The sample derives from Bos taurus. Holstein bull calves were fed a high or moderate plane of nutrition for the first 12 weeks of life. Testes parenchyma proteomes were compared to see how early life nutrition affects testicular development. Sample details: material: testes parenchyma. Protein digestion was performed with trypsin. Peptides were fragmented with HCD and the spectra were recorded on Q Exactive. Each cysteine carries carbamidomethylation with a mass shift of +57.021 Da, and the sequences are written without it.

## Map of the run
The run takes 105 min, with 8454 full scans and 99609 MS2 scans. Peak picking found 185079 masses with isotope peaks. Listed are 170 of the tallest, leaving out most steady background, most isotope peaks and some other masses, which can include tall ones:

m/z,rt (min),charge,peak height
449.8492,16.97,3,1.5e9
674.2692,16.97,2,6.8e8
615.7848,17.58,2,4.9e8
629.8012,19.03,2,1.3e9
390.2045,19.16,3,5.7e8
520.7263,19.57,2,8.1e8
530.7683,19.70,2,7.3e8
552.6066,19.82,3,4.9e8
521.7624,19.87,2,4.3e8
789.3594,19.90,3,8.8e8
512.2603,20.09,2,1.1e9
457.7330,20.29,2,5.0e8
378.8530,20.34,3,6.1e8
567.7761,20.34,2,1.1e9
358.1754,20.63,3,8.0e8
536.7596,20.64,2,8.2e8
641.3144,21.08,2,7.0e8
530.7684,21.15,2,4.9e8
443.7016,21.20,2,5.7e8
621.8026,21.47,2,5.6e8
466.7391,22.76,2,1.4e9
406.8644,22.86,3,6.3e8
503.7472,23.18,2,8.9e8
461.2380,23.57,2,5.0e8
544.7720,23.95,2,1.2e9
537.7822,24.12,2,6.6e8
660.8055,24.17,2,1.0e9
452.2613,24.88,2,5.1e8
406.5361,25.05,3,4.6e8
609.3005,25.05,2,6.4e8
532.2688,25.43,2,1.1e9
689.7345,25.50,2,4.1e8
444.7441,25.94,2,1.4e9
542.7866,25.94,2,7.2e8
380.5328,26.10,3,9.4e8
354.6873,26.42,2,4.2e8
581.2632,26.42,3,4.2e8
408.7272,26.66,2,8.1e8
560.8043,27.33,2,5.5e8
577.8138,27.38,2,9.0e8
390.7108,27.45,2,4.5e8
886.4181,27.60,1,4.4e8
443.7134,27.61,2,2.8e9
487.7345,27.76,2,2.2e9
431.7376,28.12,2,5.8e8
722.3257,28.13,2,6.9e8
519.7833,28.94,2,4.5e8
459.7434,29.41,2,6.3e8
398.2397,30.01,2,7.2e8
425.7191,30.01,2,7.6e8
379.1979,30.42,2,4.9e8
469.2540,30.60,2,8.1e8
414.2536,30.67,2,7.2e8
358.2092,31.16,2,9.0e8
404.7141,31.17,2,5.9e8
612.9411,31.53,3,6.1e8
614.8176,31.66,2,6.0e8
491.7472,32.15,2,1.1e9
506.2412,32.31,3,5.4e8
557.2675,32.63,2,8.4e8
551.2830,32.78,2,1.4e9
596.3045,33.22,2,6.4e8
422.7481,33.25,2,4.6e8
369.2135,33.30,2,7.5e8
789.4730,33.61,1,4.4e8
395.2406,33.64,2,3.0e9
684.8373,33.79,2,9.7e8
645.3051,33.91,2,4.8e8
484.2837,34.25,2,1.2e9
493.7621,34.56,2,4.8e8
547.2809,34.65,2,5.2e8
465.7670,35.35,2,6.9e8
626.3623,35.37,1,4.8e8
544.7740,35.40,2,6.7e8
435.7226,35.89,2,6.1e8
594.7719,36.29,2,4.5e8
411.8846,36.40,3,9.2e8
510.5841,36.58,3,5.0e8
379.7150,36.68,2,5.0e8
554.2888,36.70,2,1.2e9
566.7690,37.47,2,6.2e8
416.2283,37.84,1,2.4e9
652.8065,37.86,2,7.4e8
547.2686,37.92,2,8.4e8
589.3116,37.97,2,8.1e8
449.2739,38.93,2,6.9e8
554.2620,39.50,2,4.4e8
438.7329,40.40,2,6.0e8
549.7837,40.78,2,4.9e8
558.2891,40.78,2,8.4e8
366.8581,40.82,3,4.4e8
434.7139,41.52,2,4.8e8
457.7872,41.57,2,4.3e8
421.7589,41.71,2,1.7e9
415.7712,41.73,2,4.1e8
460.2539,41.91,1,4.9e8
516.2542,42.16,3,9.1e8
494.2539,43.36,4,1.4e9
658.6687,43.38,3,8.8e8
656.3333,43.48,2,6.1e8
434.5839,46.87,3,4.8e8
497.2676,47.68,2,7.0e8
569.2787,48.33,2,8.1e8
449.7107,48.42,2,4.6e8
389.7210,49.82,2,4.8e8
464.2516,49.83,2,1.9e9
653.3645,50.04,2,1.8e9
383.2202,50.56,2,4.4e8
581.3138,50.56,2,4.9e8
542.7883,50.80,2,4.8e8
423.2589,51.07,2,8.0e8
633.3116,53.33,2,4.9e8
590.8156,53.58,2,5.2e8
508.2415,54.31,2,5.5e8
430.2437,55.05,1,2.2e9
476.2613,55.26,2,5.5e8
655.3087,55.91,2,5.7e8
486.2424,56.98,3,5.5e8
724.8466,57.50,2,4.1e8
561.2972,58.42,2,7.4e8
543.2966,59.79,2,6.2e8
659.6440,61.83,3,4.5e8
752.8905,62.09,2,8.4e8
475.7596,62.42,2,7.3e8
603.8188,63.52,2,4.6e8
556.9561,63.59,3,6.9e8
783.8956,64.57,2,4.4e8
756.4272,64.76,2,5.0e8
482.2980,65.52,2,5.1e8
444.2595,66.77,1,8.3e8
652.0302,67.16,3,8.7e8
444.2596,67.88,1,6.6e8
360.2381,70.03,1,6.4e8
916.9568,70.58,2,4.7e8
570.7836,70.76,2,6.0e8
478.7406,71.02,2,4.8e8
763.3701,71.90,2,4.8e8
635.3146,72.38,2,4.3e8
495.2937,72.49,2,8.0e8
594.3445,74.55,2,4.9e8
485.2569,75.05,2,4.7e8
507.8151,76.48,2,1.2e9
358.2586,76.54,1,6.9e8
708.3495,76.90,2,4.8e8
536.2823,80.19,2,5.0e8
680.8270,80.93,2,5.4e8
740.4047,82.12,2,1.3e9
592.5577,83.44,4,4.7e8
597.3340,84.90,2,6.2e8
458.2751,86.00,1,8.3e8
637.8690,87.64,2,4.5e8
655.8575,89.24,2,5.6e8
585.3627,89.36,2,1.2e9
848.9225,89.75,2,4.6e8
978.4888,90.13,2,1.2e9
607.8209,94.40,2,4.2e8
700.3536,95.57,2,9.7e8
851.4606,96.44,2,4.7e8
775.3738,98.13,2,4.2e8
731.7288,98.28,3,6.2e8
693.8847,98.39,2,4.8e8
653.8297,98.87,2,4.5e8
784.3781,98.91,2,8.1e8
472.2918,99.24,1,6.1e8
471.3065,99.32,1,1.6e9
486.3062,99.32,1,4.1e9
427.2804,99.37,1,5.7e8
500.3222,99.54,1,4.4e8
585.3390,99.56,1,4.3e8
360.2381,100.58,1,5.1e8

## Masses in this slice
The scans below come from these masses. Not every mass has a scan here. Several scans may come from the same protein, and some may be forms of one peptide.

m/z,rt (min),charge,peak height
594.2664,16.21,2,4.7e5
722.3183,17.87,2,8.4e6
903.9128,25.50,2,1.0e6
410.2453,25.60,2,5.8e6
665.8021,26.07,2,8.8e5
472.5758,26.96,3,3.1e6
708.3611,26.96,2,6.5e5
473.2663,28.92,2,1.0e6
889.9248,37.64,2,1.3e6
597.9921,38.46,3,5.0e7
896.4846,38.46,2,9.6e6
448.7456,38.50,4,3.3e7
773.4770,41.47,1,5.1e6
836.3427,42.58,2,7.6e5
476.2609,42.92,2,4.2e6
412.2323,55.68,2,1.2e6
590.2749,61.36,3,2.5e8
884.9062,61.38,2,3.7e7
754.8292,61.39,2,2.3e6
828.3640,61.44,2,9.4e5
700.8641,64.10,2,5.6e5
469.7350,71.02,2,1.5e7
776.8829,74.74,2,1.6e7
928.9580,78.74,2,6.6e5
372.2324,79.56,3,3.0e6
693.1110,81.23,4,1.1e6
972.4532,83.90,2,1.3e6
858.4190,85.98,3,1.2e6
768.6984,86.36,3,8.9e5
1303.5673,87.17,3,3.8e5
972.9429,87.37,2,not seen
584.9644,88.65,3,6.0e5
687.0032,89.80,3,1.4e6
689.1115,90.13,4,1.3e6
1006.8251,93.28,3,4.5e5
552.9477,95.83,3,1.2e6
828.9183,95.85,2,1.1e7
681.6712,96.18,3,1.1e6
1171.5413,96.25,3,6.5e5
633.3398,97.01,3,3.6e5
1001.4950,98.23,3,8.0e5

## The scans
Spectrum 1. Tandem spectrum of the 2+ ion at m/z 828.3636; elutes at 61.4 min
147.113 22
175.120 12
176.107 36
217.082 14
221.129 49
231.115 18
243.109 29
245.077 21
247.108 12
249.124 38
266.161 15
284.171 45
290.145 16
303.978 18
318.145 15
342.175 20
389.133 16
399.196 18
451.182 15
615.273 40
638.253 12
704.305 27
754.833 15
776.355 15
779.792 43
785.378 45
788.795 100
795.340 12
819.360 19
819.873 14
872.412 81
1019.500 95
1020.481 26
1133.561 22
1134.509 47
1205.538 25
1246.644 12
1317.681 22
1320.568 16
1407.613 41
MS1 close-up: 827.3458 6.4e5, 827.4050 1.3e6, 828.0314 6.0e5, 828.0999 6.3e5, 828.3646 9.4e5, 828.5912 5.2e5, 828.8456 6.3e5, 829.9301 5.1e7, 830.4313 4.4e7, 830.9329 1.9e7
Peaks accounted for: {"147.11": "y1 +K", "284.17": "y2 +H", "399.20": "y3 +D", "615.27": "y5 +TD", "785.38": "y7 +GI", "872.41": "y8 +S", "1134.51": "y10 +DF", "1205.54": "y11 +A", "1320.57": "y12 +D", "1407.61": "y13 +S", "704.31": "y13^2", "754.83": "y14^2 +T", "249.12": "b2 +FT", "451.18": "b4 +SD", "266.16": "y2-H2O", "231.12": "b2-H2O", "318.15": "b3-H2O", "221.13": "a2", "819.36": "p-H2O^2", "217.08": "internal TD", "389.13": "internal SDAD"}
Plausible peptides:
- FTSDADFSGITDDHK [near certain, 99%]
Protein: Endopin 2B (Q5J801)

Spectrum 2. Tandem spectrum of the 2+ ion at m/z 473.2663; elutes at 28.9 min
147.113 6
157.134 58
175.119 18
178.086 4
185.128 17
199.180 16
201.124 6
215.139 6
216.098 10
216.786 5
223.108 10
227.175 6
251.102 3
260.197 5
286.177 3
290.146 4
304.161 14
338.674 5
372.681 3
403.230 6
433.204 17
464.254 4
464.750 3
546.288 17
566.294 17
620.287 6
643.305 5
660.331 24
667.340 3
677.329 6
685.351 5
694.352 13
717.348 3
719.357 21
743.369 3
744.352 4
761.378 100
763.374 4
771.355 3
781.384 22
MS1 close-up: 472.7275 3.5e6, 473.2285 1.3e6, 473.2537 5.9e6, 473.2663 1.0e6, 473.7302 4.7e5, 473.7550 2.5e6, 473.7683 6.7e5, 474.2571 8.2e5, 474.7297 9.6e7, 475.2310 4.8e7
Peaks accounted for: {"147.11": "y1 +K", "620.29": "y6", "719.36": "y7 +V", "227.18": "b2 +II", "199.18": "a2", "464.25": "p-H2O^2", "464.75": "p-NH3^2"}
Plausible peptides:
- IIVGDATEK [very likely, 90%]
Protein: Splicing factor 45 (RBM17, A7MB77)
Probably mixed in: AITNIEER (2+), giving y1 175.12, b2 185.13, b3 286.18, y2 304.16, y3 433.20, y4 546.29, y5 660.33, y6 761.38

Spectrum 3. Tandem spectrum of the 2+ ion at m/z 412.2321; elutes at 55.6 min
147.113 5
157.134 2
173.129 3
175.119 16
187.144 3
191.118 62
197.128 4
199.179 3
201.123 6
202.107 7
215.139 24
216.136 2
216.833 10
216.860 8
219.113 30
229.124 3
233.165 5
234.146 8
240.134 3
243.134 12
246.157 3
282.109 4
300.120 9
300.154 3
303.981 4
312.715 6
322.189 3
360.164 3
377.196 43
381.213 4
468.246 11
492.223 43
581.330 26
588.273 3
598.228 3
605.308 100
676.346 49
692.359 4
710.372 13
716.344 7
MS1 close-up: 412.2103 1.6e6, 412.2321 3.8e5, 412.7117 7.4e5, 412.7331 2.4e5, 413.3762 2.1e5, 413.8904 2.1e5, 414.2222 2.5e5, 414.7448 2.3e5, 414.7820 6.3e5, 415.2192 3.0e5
Peaks accounted for: {"147.11": "y1 +K", "234.15": "y2 +S", "381.21": "y3 +F", "468.25": "y4 +S", "581.33": "y5 +L", "710.37": "y6 +E", "243.13": "b2 +LE", "216.14": "y2-H2O", "692.36": "y6-H2O", "215.14": "a2"}
Plausible peptides:
- LELSFSK [near certain, 99%]
Protein: N-myc-interactor (NMI, Q3ZCL3)

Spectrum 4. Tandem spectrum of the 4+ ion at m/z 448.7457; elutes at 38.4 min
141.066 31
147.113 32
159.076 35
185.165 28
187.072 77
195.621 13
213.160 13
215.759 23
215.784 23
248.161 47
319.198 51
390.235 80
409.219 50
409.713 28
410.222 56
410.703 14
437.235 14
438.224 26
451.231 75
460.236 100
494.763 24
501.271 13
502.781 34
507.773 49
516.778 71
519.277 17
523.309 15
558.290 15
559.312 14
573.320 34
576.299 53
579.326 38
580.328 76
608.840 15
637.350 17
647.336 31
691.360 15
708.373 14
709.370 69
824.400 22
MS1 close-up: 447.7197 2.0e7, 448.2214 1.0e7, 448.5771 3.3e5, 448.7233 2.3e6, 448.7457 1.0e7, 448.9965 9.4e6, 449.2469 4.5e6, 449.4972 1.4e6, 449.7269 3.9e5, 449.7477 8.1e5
Peaks accounted for: {"147.11": "y1 +K", "248.16": "y2 +T", "319.20": "y3 +A", "390.24": "y4 +A", "195.62": "y4^2", "519.28": "y5 +E", "576.30": "y6 +G", "647.34": "y7 +A", "213.16": "b2 +VL", "409.71": "b7^2", "460.24": "b8^2 +T", "516.78": "b9^2 +L", "573.32": "b10^2 +L", "608.84": "b11^2 +A", "637.35": "b12^2 +G", "501.27": "y5-H2O", "558.29": "y6-H2O", "451.23": "b8-H2O^2", "507.77": "b9-H2O^2", "185.17": "a2", "159.08": "internal GE-CO", "187.07": "internal GE"}
Plausible peptides:
- VLEHTTHTLLAGEAATK [near certain, 99%]
Protein: N(4)-(Beta-N-acetylglucosaminyl)-L-asparaginase (AGA, F1MGY9)

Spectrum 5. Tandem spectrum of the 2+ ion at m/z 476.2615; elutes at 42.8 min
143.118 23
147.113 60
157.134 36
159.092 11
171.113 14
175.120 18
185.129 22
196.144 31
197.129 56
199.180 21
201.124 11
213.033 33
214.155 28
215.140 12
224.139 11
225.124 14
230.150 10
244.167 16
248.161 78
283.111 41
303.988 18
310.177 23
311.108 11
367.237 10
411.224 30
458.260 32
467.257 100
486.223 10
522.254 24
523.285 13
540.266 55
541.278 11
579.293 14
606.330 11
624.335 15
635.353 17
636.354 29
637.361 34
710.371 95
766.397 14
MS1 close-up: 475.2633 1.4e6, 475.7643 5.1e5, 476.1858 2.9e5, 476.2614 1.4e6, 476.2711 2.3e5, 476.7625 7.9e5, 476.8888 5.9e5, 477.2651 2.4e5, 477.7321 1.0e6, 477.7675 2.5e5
Peaks accounted for: {"147.11": "y1 +K", "310.18": "y2 +Y", "411.22": "y3 +T", "540.27": "y4 +E", "710.37": "y6 +GL", "522.25": "y4-H2O", "224.14": "b2-H2O", "225.12": "b2-NH3", "523.29": "b5-H2O", "624.34": "b6-H2O", "214.16": "a2", "467.26": "p-H2O^2", "143.12": "internal LG-CO", "171.11": "internal LG"}
Plausible peptides:
- QLGLETYK [near certain, 99%]
Protein: Amine oxidase [flavin-containing] A (MAOA, P21398)

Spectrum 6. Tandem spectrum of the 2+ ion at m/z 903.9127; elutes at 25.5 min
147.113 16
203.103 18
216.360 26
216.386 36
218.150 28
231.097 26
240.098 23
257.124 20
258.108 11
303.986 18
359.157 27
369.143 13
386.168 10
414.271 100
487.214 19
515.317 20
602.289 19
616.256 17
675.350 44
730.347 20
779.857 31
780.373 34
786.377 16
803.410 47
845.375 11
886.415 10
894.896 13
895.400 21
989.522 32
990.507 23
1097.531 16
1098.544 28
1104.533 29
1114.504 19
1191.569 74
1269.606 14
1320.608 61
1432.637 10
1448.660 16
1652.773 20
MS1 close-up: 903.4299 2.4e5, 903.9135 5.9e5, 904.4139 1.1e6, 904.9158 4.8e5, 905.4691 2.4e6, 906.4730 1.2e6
Peaks accounted for: {"147.11": "y1 +K", "218.15": "y2 +A", "414.27": "y4 +PV", "515.32": "y5 +T", "675.35": "y6 +C", "803.41": "y7 +Q", "1104.53": "y10 +DSV", "1191.57": "y11 +S", "1320.61": "y12 +E", "1448.66": "y13 +Q", "231.10": "b2 +TE", "359.16": "b3 +Q", "487.21": "b4 +Q", "616.26": "b5 +E", "786.38": "y7-NH3", "779.86": "y14-H2O^2", "203.10": "a2", "895.40": "p-NH3^2", "240.10": "internal EQ-H2O", "257.12": "internal QQ", "258.11": "internal EQ", "386.17": "internal EQQ"}
Plausible peptides:
- TEQQESDSVQCTPVAK [near certain, 99%]
Protein: Nucleus accumbens associated 1 (NACC1, A0A3Q1LRL0)

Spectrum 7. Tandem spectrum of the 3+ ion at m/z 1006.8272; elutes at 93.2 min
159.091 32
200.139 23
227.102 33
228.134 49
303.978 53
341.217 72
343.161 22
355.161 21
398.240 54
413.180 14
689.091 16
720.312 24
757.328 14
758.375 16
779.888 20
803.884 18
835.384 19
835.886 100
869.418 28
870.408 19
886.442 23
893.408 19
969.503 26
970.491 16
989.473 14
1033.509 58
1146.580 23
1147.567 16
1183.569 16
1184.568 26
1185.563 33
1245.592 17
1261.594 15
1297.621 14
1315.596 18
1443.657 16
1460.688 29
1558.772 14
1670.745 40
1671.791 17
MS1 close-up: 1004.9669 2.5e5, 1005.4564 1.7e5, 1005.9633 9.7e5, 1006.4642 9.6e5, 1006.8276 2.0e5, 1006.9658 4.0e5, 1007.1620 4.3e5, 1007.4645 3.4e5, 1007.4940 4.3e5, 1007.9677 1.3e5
Peaks accounted for: {"341.22": "y3 +PPK", "398.24": "y4 +G", "758.38": "y7 +M(ox)NV", "886.44": "y8 +Q", "1033.51": "y9 +F", "1558.77": "y13", "779.89": "y13^2", "1297.62": "b12", "1460.69": "b13 +Y", "869.42": "y8-NH3", "1443.66": "b13-NH3", "835.38": "b15-NH3^2", "343.16": "internal QDV", "413.18": "internal PEW", "159.09": "immonium W"}
Plausible peptides:
- EGQDVVLKPDSEYPEWLFQM(ox)NVGPPK [very likely, 90%]
Protein: Large ribosomal subunit protein mL54 (MRPL54, F1N148)

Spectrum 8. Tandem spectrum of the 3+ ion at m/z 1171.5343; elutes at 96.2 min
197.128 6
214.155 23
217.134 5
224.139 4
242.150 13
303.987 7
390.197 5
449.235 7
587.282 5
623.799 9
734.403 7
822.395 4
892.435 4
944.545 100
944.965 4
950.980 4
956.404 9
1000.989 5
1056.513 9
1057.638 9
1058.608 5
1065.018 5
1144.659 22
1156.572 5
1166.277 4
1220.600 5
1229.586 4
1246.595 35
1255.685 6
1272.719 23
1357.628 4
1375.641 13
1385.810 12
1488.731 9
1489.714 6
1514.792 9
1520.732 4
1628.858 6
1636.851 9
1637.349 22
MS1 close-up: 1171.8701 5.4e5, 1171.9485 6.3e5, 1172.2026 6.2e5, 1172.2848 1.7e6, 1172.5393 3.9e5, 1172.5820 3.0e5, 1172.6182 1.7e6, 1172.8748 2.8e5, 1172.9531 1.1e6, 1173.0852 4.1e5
Peaks accounted for: {"390.20": "y3 +NEK", "892.44": "y8", "1246.60": "y11 +PEQ", "623.80": "y11^2", "1375.64": "y12 +E", "1488.73": "y13 +L", "1229.59": "y11-NH3", "1357.63": "y12-H2O"}
Plausible peptides:
- EGSAFEDDDMLASTGASNLLLEPEQSTSNLNEK [toss-up, 60%]
Protein: Double-strand-break repair protein rad21 homolog (RAD21, Q3SWX9), if the peptide is right

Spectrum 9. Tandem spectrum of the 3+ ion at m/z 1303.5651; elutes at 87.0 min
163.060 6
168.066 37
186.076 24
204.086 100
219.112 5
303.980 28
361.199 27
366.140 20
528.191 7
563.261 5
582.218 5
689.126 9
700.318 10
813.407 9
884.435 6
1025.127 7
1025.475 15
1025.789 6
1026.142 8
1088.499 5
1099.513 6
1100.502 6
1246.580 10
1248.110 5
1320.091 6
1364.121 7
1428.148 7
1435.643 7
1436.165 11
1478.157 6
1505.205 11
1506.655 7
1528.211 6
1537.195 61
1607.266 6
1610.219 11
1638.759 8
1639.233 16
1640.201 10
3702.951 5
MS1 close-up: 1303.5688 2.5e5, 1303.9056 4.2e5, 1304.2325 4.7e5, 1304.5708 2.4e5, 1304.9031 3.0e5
Peaks accounted for: {"361.20": "y2 +WR", "563.26": "y4 +SD", "700.32": "y5 +H", "813.41": "y6 +L", "884.44": "y7 +A", "1099.51": "y9 +SQ", "219.11": "b2 +FA", "582.22": "b5 +ESM(ox)", "168.07": "HexNAc-2H2O oxonium", "186.08": "HexNAc-H2O oxonium", "204.09": "HexNAc oxonium", "366.14": "HexHexNAc oxonium", "528.19": "Hex2HexNAc oxonium", "1025.13": "Y1^3", "1435.64": "Y0^2", "1537.20": "Y1^2", "1610.22": "Y1+Fuc^2", "1638.76": "Y2^2"}
Plausible peptides:
- FAESM(ox)GFINEDLSTN(HexNAc2Hex3Fuc1)VSQALHSDWR [very likely, 90%]
Protein: N(4)-(Beta-N-acetylglucosaminyl)-L-asparaginase (AGA, F1MGY9)

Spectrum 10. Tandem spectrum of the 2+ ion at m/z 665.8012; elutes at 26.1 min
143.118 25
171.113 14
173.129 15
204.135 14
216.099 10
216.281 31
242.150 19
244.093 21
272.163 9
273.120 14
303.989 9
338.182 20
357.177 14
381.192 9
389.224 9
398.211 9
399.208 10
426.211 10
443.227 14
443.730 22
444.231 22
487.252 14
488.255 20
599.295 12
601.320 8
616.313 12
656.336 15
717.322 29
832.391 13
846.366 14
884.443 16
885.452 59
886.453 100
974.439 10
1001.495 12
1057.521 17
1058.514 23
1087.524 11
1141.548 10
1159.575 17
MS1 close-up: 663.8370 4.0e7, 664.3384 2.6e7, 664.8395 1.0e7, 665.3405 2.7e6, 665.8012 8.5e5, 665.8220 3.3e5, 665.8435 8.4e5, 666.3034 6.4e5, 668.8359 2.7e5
Peaks accounted for: {"717.32": "y6", "846.37": "y7 +E", "974.44": "y8 +Q", "1087.52": "y9 +L", "244.09": "b2 +NE", "357.18": "b3 +L", "216.10": "a2"}
Plausible peptides:
- NELQEPCESPK [very likely, 90%]
Protein: Pre-mRNA cleavage complex 2 protein Pcf11 (PCF11, F1MU45)

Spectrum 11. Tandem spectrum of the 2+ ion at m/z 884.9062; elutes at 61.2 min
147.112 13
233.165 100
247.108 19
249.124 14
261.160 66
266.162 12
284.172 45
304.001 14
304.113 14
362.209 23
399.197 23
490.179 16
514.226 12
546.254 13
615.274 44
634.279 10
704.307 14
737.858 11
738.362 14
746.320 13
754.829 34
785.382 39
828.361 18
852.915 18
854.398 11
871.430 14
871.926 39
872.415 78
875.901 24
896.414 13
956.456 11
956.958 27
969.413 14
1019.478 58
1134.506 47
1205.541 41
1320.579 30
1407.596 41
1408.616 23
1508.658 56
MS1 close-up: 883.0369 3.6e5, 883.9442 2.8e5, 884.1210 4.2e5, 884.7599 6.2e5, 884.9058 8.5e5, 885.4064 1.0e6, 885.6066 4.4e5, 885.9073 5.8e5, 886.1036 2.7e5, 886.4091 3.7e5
Against scan 1, the neutral mass is about 113.09 Da heavier. The peaks in common include that scan's y7, y8, y10, y11, y12, y13, y13^2 and y14^2. Shifted by that mass: scan 1's b2 to 362.21 (b3 here).
Peaks accounted for: {"147.11": "y1 +K", "284.17": "y2 +H", "399.20": "y3 +D", "514.23": "y4 +D", "615.27": "y5 +T", "785.38": "y7 +GI", "872.42": "y8 +S", "1019.48": "y9 +F", "1134.51": "y10 +D", "1205.54": "y11 +A", "1320.58": "y12 +D", "1407.60": "y13 +S", "704.31": "y13^2", "1508.66": "y14 +T", "754.83": "y14^2", "828.36": "y15^2 +F", "261.16": "b2 +IF", "362.21": "b3 +T", "266.16": "y2-H2O", "854.40": "y8-H2O", "746.32": "y14-NH3^2", "546.25": "b5-H2O", "233.17": "a2", "875.90": "p-H2O^2", "249.12": "internal FT", "304.11": "internal TSD"}
Plausible peptides:
- IFTSDADFSGITDDHK [near certain, 99%]
Protein: Endopin 2B (Q5J801)

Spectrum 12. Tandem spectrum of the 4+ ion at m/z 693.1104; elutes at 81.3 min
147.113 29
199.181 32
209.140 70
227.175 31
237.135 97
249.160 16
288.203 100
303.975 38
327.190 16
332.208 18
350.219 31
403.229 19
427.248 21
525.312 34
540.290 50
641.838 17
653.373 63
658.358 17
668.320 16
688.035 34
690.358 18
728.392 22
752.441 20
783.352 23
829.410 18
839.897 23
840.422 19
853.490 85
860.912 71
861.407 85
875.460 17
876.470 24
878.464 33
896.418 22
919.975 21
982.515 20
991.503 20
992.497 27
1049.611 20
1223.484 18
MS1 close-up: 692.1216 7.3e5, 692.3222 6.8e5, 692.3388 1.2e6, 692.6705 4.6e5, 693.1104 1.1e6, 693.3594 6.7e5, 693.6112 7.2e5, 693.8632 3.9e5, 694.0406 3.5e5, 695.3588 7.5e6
Peaks accounted for: {"288.20": "y2 +IR", "403.23": "y3 +D", "540.29": "y4 +H", "653.37": "y5 +I", "327.19": "y5^2", "752.44": "y6 +V", "853.49": "y7 +T", "427.25": "y7^2", "1049.61": "y9 +PV", "525.31": "y9^2", "237.14": "b2 +HV", "350.22": "b3 +I", "860.91": "b16^2", "332.21": "b3-H2O", "209.14": "a2", "199.18": "internal II-CO", "227.18": "internal II", "861.41": "b16^2 13C"}
Plausible peptides:
- HVIIIM(ox)TDGLHNMGGDPVTVIHDIR [toss-up, 55%]
- HVIIIMTDGLHNM(ox)GGDPVTVIHDIR [long shot, 35%]
The peaks do not settle the modification site.
Protein: Complement factor B (CFB, P81187)

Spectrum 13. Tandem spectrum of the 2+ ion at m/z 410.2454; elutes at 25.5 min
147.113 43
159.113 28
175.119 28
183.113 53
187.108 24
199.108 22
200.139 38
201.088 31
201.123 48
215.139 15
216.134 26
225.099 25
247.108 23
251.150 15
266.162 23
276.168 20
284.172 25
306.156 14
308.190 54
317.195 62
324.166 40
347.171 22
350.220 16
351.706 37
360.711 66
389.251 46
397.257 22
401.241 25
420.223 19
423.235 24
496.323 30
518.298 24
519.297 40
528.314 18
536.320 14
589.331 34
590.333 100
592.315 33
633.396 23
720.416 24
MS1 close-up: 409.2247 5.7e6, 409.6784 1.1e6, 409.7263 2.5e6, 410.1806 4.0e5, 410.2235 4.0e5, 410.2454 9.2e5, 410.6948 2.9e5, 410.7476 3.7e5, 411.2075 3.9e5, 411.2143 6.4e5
Peaks accounted for: {"147.11": "y1 +K", "284.17": "y2 +H", "397.26": "y3 +I", "496.32": "y4 +V", "317.20": "y5^2 +H", "720.42": "y6 +S", "360.71": "y6^2", "187.11": "b2 +VS", "324.17": "b3 +H", "423.24": "b4 +V", "536.32": "b5 +I", "266.16": "y2-H2O", "351.71": "y6-H2O^2", "306.16": "b3-H2O", "159.11": "a2", "401.24": "p-H2O^2", "350.22": "internal HVI"}
Plausible peptides:
- VSHVIHK [near certain, 99%]
Protein: Endopin 2B (Q5J801)

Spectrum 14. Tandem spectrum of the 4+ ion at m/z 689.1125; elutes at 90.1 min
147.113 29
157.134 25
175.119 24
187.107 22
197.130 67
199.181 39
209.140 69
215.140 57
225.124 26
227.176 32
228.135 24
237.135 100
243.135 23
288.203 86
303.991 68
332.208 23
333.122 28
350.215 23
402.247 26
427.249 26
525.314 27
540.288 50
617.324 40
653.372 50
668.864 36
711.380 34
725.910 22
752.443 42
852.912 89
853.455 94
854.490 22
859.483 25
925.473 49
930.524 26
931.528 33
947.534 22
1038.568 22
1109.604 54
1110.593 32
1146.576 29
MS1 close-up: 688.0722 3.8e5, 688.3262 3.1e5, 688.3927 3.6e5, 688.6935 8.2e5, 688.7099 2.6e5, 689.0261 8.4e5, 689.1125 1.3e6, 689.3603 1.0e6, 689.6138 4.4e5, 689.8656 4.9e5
Peaks accounted for: {"175.12": "y1 +R", "288.20": "y2 +I", "540.29": "y4 +HD", "653.37": "y5 +I", "752.44": "y6 +V", "427.25": "y7^2 +T", "525.31": "y9^2 +PV", "237.14": "b2 +HV", "350.22": "b3 +I", "852.91": "b16^2", "332.21": "b3-H2O", "209.14": "a2"}
Plausible peptides:
- HVIIIMTDGLHNMGGDPVTVIHDIR [very likely, 90%]
Protein: Complement factor B (CFB, P81187)

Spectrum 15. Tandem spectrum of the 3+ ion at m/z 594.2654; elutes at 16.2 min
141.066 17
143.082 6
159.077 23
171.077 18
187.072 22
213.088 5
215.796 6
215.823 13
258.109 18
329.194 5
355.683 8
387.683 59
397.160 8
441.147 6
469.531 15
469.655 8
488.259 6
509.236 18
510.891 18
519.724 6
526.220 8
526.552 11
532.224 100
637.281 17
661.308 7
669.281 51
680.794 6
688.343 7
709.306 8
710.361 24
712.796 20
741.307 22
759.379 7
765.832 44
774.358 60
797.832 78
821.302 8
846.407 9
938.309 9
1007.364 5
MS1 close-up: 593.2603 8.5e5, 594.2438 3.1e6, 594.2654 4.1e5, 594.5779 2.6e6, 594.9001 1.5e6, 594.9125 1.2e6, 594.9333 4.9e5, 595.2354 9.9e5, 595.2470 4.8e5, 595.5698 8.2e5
Peaks accounted for: none
Plausible peptides: no peptide assigned

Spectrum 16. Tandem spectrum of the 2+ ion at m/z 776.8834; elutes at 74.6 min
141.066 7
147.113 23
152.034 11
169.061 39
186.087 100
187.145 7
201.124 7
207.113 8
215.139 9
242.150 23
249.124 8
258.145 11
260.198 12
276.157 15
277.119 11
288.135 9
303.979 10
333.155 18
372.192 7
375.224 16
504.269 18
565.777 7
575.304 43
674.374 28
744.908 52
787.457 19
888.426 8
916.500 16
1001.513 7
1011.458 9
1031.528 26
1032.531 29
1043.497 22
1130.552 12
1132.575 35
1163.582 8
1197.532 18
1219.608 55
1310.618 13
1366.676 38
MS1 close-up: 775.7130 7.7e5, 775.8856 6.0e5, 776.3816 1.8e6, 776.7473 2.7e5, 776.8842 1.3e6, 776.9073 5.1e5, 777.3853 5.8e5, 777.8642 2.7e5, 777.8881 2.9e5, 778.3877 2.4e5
Peaks accounted for: {"147.11": "y1 +K", "276.16": "y2 +E", "375.22": "y3 +V", "504.27": "y4 +E", "575.30": "y5 +A", "674.37": "y6 +V", "787.46": "y7 +L", "916.50": "y8 +E", "1031.53": "y9 +D", "1132.58": "y10 +T", "1219.61": "y11 +S", "1366.68": "y12 +F", "186.09": "b2 +GQ", "333.16": "b3 +F", "258.15": "y2-H2O", "169.06": "b2-NH3", "1032.53": "y9 13C"}
Plausible peptides:
- GQFSTDELVAEVEK at M+1 [very likely, 90%]

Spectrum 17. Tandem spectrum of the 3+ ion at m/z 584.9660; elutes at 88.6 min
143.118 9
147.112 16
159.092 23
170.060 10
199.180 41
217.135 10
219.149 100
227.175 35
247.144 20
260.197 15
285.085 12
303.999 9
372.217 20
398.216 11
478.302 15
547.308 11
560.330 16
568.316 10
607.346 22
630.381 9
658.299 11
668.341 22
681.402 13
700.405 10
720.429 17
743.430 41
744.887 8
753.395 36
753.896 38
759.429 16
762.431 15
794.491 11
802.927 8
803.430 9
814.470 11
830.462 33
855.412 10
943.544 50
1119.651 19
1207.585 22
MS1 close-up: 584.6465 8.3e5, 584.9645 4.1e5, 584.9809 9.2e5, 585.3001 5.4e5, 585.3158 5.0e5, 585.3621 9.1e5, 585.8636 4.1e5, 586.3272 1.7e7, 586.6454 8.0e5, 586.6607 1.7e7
Peaks accounted for: {"147.11": "y1 +K", "568.32": "y6", "681.40": "y7 +L", "794.49": "y8 +I", "1119.65": "y11 +PEV", "560.33": "y11^2", "159.09": "immonium W"}
Plausible peptides:
- WDTCAPEVILHAVGGK [very likely, 90%]
Protein: 3'(2'),5'-bisphosphate nucleotidase 1 (BPNT1, Q3ZCK3)

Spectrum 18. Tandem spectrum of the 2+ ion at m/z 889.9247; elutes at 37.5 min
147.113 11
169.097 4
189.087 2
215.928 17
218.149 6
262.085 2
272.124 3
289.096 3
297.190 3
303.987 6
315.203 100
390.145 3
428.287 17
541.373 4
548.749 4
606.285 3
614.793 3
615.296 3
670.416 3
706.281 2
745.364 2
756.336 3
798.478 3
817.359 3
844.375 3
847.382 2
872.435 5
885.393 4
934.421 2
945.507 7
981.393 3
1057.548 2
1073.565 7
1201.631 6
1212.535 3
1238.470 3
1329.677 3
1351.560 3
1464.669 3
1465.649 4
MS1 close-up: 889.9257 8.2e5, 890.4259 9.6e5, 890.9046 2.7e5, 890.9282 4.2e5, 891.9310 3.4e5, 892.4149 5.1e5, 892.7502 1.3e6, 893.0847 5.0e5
Peaks accounted for: {"147.11": "y1 +K", "218.15": "y2 +A", "315.20": "y3 +P", "428.29": "y4 +L", "541.37": "y5 +L", "670.42": "y6 +E", "798.48": "y7 +Q", "945.51": "y8 +M(ox)", "1073.57": "y9 +Q", "1201.63": "y10 +Q", "1329.68": "y11 +Q", "745.36": "y12^2 +C", "189.09": "b2 +ST", "706.28": "b6", "981.39": "b8 +QM(ox)", "1238.47": "b10 +QE", "1351.56": "b11 +L", "1464.67": "b12 +L", "297.19": "y3-H2O", "272.12": "b3-H2O", "169.10": "internal PA", "262.09": "internal TC", "289.10": "internal CQ", "390.15": "internal TCQ"}
Plausible peptides:
- STTCQQQM(ox)QELLPAK [near certain, 99%]
Protein: Complement factor B (CFB, P81187)

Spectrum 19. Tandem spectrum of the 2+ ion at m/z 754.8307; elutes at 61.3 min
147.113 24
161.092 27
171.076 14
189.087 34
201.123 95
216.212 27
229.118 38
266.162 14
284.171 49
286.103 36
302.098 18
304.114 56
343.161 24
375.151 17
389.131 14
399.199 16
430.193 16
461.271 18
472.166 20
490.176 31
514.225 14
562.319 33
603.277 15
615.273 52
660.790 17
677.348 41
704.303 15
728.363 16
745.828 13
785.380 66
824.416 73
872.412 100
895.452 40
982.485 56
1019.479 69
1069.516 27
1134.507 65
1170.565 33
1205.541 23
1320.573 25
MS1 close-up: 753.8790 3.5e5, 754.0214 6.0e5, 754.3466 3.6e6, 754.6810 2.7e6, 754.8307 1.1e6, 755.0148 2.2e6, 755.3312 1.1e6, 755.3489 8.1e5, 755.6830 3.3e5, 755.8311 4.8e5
Peaks accounted for: none
Plausible peptides: none found
A peptide near this m/z would explain some peaks: DLNSQADSLM(ox)TSSAFDTSQVK (3+), giving y1 147.11, b2 229.12, b3 343.16, b4 430.19, y4 461.27, y5 562.32, y6 677.35, y7 824.42, y8 895.45, y9 982.49, y10 1069.52, y11 1170.57

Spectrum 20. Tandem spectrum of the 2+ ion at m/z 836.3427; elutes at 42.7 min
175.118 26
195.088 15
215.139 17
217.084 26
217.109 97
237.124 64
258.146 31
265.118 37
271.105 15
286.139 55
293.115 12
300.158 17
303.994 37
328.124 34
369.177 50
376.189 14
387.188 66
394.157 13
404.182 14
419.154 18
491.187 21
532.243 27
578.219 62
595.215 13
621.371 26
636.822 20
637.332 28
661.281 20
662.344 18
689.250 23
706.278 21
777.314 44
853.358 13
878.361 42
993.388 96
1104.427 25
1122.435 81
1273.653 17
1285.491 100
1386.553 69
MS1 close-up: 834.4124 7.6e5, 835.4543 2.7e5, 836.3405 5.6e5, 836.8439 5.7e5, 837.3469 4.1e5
Peaks accounted for: {"271.11": "y2 +HD", "328.12": "y3 +G", "491.19": "y4 +Y", "578.22": "y5 +S", "706.28": "y6 +Q", "777.31": "y7 +A", "878.36": "y8 +T", "993.39": "y9 +D", "1122.44": "y10 +E", "1285.49": "y11 +Y", "1386.55": "y12 +T", "286.14": "b3 +DGI", "387.19": "b4 +T", "689.25": "y6-NH3", "1104.43": "y10-H2O", "369.18": "b4-H2O", "532.24": "b5-H2O", "661.28": "b6-H2O", "258.15": "a3", "195.09": "internal GH", "215.14": "internal IT", "217.08": "internal DT", "237.12": "internal TY-CO", "265.12": "internal TY", "394.16": "internal TYE"}
Plausible peptides:
- DGITYEDTAQSYGHD [near certain, 99%]
Protein: N(4)-(Beta-N-acetylglucosaminyl)-L-asparaginase (AGA, F1MGY9)

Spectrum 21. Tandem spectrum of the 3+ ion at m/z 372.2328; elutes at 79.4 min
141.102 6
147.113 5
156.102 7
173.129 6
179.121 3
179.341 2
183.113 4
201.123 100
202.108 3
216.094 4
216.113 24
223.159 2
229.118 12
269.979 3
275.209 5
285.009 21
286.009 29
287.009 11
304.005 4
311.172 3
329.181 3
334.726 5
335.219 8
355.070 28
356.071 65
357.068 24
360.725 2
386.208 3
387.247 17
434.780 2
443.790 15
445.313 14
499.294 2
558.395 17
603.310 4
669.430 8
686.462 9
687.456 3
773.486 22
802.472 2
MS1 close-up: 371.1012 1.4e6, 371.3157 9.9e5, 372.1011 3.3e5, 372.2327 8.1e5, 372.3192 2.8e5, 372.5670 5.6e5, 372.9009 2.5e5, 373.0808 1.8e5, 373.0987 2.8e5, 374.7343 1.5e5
Peaks accounted for: {"147.11": "y1 +K", "275.21": "y2 +K", "445.31": "y4 +GI", "223.16": "y4^2", "558.40": "y5 +L", "686.46": "y6 +Q", "773.49": "y7 +S", "387.25": "y7^2", "443.79": "y8^2 +L", "229.12": "b2 +DI", "669.43": "y6-NH3", "335.22": "y6-NH3^2", "434.78": "y8-H2O^2", "201.12": "a2", "311.17": "internal LSQ-H2O", "329.18": "internal LSQ"}
Plausible peptides:
- DILSQLGIKK [near certain, 99%]
Protein: Endopin 2B (Q5J801)

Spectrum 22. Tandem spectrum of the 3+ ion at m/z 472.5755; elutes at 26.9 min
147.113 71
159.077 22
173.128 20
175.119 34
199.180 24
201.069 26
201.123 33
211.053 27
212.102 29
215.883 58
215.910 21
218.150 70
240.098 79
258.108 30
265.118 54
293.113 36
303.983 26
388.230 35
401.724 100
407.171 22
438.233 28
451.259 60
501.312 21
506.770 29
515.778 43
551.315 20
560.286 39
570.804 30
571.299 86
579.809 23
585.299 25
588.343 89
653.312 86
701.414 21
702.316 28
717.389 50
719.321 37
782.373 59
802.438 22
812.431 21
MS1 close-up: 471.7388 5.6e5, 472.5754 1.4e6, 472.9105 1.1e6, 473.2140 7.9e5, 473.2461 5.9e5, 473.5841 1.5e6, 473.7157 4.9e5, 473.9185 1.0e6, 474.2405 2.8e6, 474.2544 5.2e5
Peaks accounted for: {"147.11": "y1 +K", "218.15": "y2 +A", "802.44": "y7", "401.72": "y7^2", "451.26": "y8^2 +V", "515.78": "y9^2 +E", "579.81": "y10^2 +Q", "258.11": "b2 +EQ", "201.12": "y2-NH3", "506.77": "y9-H2O^2", "570.80": "y10-H2O^2", "571.30": "y10-NH3^2", "240.10": "b2-H2O"}
Plausible peptides:
- EQQEVADRLEAK [near certain, 99%]
Protein: Serine hydrolase RBBP9 (RBBP9, A0AAA9SZ65)

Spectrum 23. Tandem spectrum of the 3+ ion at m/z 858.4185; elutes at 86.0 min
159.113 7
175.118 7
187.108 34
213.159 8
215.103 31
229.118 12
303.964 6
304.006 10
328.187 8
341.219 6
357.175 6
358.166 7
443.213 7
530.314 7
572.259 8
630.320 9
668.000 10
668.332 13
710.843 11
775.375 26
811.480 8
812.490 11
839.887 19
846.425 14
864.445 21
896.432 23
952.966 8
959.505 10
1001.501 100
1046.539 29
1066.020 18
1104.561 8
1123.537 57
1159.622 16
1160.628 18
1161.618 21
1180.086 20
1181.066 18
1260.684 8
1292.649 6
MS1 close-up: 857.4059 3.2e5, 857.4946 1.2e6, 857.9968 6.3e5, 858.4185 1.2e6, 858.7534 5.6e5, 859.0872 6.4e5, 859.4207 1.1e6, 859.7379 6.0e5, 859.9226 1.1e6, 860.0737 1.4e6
Peaks accounted for: {"175.12": "y1 +R", "710.84": "y12^2", "775.38": "y13^2 +E", "839.89": "y14^2 +E", "896.43": "y15^2 +L", "952.97": "y16^2 +I", "1001.50": "y17^2 +P", "1066.02": "y18^2 +E", "1123.54": "y19^2 +D", "1180.09": "y20^2 +I", "215.10": "b2 +DV", "328.19": "b3 +I", "443.21": "b4 +D", "572.26": "b5 +E", "187.11": "a2", "213.16": "internal VI", "229.12": "internal ID"}
Plausible peptides:
- DVIDEPILEEPSRLQESMETSR [very likely, 90%]
Protein: Double-strand-break repair protein rad21 homolog (RAD21, Q3SWX9)

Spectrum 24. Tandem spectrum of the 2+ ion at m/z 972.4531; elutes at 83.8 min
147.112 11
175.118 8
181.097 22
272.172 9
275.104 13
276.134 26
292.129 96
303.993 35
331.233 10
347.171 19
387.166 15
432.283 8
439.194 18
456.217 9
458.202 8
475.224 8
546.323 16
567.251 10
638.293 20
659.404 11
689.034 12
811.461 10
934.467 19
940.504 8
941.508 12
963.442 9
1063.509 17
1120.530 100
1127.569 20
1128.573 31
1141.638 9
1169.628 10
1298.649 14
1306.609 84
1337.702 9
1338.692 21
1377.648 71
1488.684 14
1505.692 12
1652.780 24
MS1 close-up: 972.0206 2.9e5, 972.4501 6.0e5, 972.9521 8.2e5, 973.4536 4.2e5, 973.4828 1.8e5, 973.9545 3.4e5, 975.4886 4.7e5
Peaks accounted for: {"147.11": "y1 +K", "331.23": "y3 +AL", "432.28": "y4 +T", "546.32": "y5 +N", "659.40": "y6 +L", "934.47": "y8 +CD", "1063.51": "y9 +E", "1120.53": "y10 +G", "1306.61": "y11 +W", "1377.65": "y12 +A", "1505.69": "y13 +Q", "1652.78": "y14 +F", "292.13": "b2 +YQ", "439.19": "b3 +F", "567.25": "b4 +Q", "638.29": "b5 +A", "1488.68": "y13-NH3", "275.10": "b2-NH3", "963.44": "p-H2O^2", "276.13": "internal QF", "347.17": "internal FQA"}
Plausible peptides:
- YQFQAWGECDLNTALK [near certain, 99%]
Protein: Pleiotrophin (PTN, P21782)

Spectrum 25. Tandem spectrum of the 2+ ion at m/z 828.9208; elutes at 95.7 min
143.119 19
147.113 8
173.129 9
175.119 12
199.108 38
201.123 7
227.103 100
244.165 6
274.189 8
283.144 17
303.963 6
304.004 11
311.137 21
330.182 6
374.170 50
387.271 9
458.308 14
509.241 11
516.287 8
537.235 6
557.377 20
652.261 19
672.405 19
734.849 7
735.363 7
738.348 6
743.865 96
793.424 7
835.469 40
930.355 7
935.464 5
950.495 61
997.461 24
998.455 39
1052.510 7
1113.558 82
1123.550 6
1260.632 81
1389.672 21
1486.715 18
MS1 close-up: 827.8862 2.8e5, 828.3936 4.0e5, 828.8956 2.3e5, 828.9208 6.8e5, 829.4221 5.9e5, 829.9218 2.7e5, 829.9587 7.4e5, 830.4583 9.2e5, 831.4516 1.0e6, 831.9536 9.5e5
Peaks accounted for: {"175.12": "y1 +R", "274.19": "y2 +V", "387.27": "y3 +L", "458.31": "y4 +A", "557.38": "y5 +V", "672.41": "y6 +D", "835.47": "y7 +Y", "950.50": "y8 +D", "1113.56": "y9 +Y", "1260.63": "y10 +F", "1389.67": "y11 +E", "1486.72": "y12 +P", "743.87": "y12^2", "143.12": "a2", "199.11": "internal PE-CO", "227.10": "internal PE", "283.14": "internal FY-CO", "311.14": "internal FY", "374.17": "internal PEF", "537.24": "internal PEFY", "652.26": "internal PEFYD"}
Plausible peptides:
- GIPEFYDYDVALVR [near certain, 99%]
Protein: Complement factor B (CFB, P81187)

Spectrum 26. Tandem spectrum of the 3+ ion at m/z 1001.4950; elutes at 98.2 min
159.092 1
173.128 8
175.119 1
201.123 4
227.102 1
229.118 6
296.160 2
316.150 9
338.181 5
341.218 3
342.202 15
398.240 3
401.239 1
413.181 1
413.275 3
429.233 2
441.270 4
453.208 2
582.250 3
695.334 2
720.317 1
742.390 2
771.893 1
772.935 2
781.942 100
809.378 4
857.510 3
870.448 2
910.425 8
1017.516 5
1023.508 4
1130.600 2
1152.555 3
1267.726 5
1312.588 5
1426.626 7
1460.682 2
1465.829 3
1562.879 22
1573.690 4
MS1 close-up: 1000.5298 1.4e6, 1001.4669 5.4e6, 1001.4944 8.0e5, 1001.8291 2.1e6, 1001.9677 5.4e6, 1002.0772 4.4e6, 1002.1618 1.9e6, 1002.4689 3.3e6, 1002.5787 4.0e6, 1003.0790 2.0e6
Compared with scan 7, this peptide measures about 16.00 Da lighter. Recurring here: that scan's b13, y3 and y4. Shifted by that mass, divided by the ion's charge: that scan's y7 to 742.39, y8 to 870.45, y9 to 1017.52, y13^2 to 771.89.
Peaks accounted for: {"341.22": "y3 +PPK", "398.24": "y4 +G", "742.39": "y7 +MNV", "870.45": "y8 +Q", "1017.52": "y9 +F", "1130.60": "y10 +L", "771.89": "y13^2 +PEW", "1460.68": "b13", "159.09": "immonium W"}
Plausible peptides:
- EGQDVVLKPDSEYPEWLFQMNVGPPK [very likely, 90%]
Protein: Large ribosomal subunit protein mL54 (MRPL54, F1N148)
Probably mixed in: SLDLFNCEITNLEDYR (2+), giving y1 175.12, b2 201.12, b3 316.15, y2 338.18, b4 429.23, y3 453.21, y4 582.25, y5 695.33, y6 809.38, y7 910.43, y8 1023.51, y9 1152.56, y10 1312.59, y11 1426.63, y12 1573.69

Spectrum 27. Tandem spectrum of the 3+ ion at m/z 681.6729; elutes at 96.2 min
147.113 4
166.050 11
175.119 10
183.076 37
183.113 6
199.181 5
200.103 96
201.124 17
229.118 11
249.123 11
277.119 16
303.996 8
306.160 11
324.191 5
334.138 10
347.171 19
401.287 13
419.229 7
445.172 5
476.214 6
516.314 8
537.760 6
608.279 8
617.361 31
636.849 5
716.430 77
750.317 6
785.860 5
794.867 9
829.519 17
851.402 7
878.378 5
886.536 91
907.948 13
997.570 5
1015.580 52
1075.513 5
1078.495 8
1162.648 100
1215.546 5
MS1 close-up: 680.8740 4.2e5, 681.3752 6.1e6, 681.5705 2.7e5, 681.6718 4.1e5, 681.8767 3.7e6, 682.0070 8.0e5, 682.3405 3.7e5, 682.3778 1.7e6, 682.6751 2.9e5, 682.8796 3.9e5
Peaks accounted for: {"175.12": "y1 +R", "306.16": "y2 +M", "750.32": "y6", "878.38": "y7 +Q", "1078.50": "y9 +SI", "1215.55": "y10 +H", "608.28": "y10^2", "794.87": "y13^2 +EMI", "851.40": "y14^2 +L", "907.95": "y15^2 +L", "229.12": "b2 +EV", "785.86": "y13-H2O^2", "324.19": "b3-H2O", "201.12": "a2"}
Plausible peptides:
- EVLLEMIHSIQNSQDMR [near certain, 99%]
Protein: BAG family molecular chaperone regulator 2 (BAG2, Q3ZBG5)

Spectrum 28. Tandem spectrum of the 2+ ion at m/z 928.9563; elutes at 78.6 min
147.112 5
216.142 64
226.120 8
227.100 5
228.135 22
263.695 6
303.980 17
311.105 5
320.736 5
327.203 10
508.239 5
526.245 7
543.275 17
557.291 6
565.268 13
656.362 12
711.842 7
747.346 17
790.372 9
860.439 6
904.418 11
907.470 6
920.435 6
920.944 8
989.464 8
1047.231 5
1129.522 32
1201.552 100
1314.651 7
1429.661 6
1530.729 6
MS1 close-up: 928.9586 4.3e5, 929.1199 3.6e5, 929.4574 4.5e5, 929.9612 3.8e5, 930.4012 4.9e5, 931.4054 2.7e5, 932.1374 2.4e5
Peaks accounted for: {"747.35": "y6", "860.44": "y7 +L", "989.46": "y8 +E", "1201.55": "y10 +PD", "1314.65": "y11 +I", "1429.66": "y12 +D", "1530.73": "y13 +T", "228.14": "b2 +IN", "327.20": "b3 +V", "543.28": "b5 +TD", "656.36": "b6 +I", "526.25": "b5-NH3", "920.44": "p-NH3^2", "920.94": "p-NH3^2 13C"}
Plausible peptides:
- INVTDIPDELPESQMR [near certain, 99%]
Protein: N-myc-interactor (NMI, Q3ZCL3)

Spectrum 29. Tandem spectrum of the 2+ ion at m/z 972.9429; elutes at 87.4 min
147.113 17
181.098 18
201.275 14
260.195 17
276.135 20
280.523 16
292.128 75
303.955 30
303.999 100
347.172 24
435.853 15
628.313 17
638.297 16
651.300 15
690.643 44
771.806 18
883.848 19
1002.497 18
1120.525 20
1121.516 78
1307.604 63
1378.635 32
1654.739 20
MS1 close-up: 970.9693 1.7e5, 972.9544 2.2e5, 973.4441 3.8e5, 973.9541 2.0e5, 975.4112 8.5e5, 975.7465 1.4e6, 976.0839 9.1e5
Relative to scan 24, this peptide measures about 0.98 Da heavier. The peaks in common include that scan's b2, b5 and y1. Moved by the same mass: scan 24's y10 to 1121.52, y11 to 1307.60, y12 to 1378.64.
Peaks accounted for: {"147.11": "y1 +K", "260.20": "y2 +L", "1121.52": "y10", "1307.60": "y11 +W", "1378.64": "y12 +A", "292.13": "b2 +YQ", "638.30": "b5 +FQA", "276.14": "internal QF", "347.17": "internal FQA"}
Plausible peptides:
- YQFQAWGECDLN(deam)TALK [likely, 75%]
Protein: Pleiotrophin (PTN, P21782), if the peptide is right

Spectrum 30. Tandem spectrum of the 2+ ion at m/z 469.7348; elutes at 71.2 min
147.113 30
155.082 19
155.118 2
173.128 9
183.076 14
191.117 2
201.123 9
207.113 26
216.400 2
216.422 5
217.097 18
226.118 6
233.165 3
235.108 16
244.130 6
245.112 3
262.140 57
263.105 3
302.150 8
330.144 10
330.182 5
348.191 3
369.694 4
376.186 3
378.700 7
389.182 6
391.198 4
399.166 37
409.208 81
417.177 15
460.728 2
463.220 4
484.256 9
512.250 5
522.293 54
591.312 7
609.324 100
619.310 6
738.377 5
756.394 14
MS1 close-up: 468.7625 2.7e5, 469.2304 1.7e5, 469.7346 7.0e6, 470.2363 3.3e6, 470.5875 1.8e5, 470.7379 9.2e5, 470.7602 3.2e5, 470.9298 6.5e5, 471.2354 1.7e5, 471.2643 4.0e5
Peaks accounted for: none
Plausible peptides: no peptide assigned

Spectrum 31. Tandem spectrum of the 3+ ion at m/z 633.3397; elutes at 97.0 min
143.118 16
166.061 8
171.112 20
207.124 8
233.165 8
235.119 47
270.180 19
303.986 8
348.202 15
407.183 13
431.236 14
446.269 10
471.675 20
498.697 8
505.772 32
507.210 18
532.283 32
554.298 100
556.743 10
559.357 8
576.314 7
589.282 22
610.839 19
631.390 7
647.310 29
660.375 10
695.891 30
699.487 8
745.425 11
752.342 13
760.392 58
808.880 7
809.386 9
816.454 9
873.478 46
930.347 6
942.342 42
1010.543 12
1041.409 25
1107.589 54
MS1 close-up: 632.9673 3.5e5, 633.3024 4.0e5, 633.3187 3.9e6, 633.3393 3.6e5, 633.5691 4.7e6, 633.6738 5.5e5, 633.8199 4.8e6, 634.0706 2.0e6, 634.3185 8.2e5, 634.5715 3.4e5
Peaks accounted for: {"699.49": "y6", "171.11": "b2 +GI", "143.12": "a2"}
Plausible peptides:
- GIPEFYDYDVALVRLK [toss-up, 60%]
Protein: Complement factor B (CFB, P81187), if the peptide is right

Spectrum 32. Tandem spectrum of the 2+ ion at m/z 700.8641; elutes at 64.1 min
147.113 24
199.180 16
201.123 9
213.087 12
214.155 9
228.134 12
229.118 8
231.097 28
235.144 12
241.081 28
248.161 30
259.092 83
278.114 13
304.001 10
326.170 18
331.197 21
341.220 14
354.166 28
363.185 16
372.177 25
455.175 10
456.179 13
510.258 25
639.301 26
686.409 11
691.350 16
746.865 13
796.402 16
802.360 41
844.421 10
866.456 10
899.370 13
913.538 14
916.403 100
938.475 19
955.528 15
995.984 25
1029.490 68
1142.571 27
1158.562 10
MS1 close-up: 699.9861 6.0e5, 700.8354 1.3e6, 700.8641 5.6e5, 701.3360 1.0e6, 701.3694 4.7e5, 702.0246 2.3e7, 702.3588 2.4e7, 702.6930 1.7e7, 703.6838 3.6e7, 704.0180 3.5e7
Peaks accounted for: {"147.11": "y1 +K", "331.20": "y3 +PS", "686.41": "y6 +LEL", "913.54": "y8 +QV"}
Plausible peptides:
- GSDEVQVLELPSK [very likely, 90%]
Protein: G protein subunit beta 1 like (GNB1L, A0AAA9TK64)
Probably mixed in: EEIINYEFDTK (2+), giving y2 248.16, b2 259.09, y3 363.19, b3 372.18, y4 510.26, y5 639.30, y6 802.36, y7 916.40, y8 1029.49, y9 1142.57

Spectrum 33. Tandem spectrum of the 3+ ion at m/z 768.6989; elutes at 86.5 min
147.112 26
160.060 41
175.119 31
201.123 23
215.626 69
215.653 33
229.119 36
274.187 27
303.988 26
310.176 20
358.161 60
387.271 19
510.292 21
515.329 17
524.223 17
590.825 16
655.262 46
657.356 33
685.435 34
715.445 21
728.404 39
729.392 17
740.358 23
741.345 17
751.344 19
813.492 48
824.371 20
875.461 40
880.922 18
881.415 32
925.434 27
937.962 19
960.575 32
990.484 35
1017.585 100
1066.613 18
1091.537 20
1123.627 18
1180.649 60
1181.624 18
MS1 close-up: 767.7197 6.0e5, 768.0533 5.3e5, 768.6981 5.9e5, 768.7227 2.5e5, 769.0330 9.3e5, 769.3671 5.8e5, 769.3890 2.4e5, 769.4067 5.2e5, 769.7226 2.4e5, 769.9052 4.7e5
Peaks accounted for: {"147.11": "y1 +K", "310.18": "y2 +Y", "510.29": "y4 +SL", "657.36": "y5 +F", "728.40": "y6 +A", "875.46": "y7 +F", "990.48": "y8 +D", "1091.54": "y9 +T", "925.43": "b10", "824.37": "b17^2"}
Plausible peptides:
- GTSVDGHSLASSNTDFAFSLYK [very likely, 90%]
Protein: Endopin 2B (Q5J801)

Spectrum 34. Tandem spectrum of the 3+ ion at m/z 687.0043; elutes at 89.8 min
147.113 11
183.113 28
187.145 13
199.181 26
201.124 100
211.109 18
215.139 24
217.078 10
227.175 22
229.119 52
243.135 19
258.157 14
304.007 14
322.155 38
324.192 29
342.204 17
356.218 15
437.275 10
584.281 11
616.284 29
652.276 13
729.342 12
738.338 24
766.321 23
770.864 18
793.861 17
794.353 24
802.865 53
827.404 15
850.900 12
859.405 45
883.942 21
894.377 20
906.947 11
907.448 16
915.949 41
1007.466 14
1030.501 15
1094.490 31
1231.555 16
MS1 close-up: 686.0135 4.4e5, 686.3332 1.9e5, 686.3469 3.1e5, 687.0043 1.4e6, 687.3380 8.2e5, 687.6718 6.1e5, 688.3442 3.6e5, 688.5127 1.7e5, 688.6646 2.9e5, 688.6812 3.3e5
Relative to scan 27, the neutral mass is about 15.99 Da heavier. The peaks in common include that scan's b2. Moved by the same mass: that scan's y2 to 322.16, y6 to 766.32, y7 to 894.38, y9 to 1094.49, y10 to 1231.56.
Peaks accounted for: {"322.16": "y2 +M(ox)R", "652.28": "y5 +SQD", "766.32": "y6 +N", "894.38": "y7 +Q", "1007.47": "y8 +I", "1094.49": "y9 +S", "1231.56": "y10 +H", "616.28": "y10^2", "738.34": "y12^2 +MI", "802.87": "y13^2 +E", "859.41": "y14^2 +L", "915.95": "y15^2 +L", "229.12": "b2 +EV", "342.20": "b3 +L", "258.16": "y2-CH4SO", "1030.50": "y9-CH4SO", "584.28": "y10-CH4SO^2", "729.34": "y12-H2O^2", "770.86": "y13-CH4SO^2", "793.86": "y13-H2O^2", "794.35": "y13-NH3^2", "827.40": "y14-CH4SO^2", "850.90": "y14-NH3^2", "906.95": "y15-H2O^2", "211.11": "b2-H2O", "324.19": "b3-H2O", "437.28": "b4-H2O", "201.12": "a2", "199.18": "internal LL-CO", "215.14": "internal LE-CO", "227.18": "internal LL", "243.14": "internal LE", "356.22": "internal LLE", "907.45": "y15-H2O^2 13C"}
Plausible peptides:
- EVLLEMIHSIQNSQDM(ox)R [near certain, 99%]
Protein: BAG family molecular chaperone regulator 2 (BAG2, Q3ZBG5)

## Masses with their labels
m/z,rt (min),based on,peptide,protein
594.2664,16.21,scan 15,unassigned,-
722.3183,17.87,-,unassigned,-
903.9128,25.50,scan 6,TEQQESDSVQCTPVAK,NACC1
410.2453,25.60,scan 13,VSHVIHK,Endopin 2B (Q5J801)
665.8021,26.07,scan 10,NELQEPCESPK,PCF11
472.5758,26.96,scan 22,EQQEVADRLEAK,RBBP9
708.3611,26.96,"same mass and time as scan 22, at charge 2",EQQEVADRLEAK,RBBP9
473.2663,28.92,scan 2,IIVGDATEK,RBM17
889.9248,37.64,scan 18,STTCQQQM(ox)QELLPAK,CFB
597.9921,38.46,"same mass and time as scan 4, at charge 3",VLEHTTHTLLAGEAATK,AGA
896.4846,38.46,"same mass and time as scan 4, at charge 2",VLEHTTHTLLAGEAATK,AGA
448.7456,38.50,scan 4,VLEHTTHTLLAGEAATK,AGA
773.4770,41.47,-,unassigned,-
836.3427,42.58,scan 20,DGITYEDTAQSYGHD,AGA
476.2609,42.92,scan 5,QLGLETYK,MAOA
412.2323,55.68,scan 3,LELSFSK,NMI
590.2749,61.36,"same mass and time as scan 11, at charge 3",IFTSDADFSGITDDHK,Endopin 2B (Q5J801)
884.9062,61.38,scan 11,IFTSDADFSGITDDHK,Endopin 2B (Q5J801)
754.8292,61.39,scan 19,unassigned,-
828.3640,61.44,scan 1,FTSDADFSGITDDHK,Endopin 2B (Q5J801)
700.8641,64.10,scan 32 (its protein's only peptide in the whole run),GSDEVQVLELPSK,GNB1L (rests on one peptide)
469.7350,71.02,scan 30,unassigned,-
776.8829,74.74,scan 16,GQFSTDELVAEVEK at M+1,-
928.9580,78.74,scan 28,INVTDIPDELPESQMR,NMI
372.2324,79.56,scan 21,DILSQLGIKK,Endopin 2B (Q5J801)
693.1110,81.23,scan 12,HVIIIM(ox)TDGLHNMGGDPVTVIHDIR (site uncertain),CFB
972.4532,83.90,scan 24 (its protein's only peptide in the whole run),YQFQAWGECDLNTALK,PTN (rests on one peptide)
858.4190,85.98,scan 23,DVIDEPILEEPSRLQESMETSR,RAD21
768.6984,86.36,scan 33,GTSVDGHSLASSNTDFAFSLYK,Endopin 2B (Q5J801)
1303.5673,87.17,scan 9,FAESM(ox)GFINEDLSTN(HexNAc2Hex3Fuc1)VSQALHSDWR,AGA
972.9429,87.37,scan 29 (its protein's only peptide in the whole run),YQFQAWGECDLN(deam)TALK (uncertain),"PTN, if the peptide is right (rests on one peptide)"
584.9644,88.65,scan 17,WDTCAPEVILHAVGGK,BPNT1
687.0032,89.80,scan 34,EVLLEMIHSIQNSQDM(ox)R,BAG2
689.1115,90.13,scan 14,HVIIIMTDGLHNMGGDPVTVIHDIR,CFB
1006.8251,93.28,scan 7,EGQDVVLKPDSEYPEWLFQM(ox)NVGPPK,MRPL54
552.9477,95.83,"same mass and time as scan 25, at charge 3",GIPEFYDYDVALVR,CFB
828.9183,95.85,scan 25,GIPEFYDYDVALVR,CFB
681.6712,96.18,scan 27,EVLLEMIHSIQNSQDMR,BAG2
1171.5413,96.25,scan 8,EGSAFEDDDMLASTGASNLLLEPEQSTSNLNEK (uncertain),"RAD21, if the peptide is right"
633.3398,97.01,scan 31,GIPEFYDYDVALVRLK (uncertain),"CFB, if the peptide is right"
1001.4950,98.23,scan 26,EGQDVVLKPDSEYPEWLFQMNVGPPK,MRPL54

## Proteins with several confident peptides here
- Scans 1, 11, 13, 21 and 33: 5 peptides of Endopin 2B (Q5J801). These scans cover residues 38-59, 322-347 and 350-356 of its 417 residues.
- Scans 3 and 28: 2 peptides of N-myc-interactor (NMI, Q3ZCL3). These scans cover residues 160-175 and 178-184 of its 309 residues.
- Scans 4, 9 and 20: 3 peptides of N(4)-(Beta-N-acetylglucosaminyl)-L-asparaginase (AGA, F1MGY9). These scans cover residues 118-159 and 191-205 of its 346 residues.
- Scans 12, 14, 18 and 25: 3 peptides of Complement factor B (CFB, P81187). These scans cover residues 382-406, 568-581 and 612-626 of its 761 residues. Scan 31 may belong here too.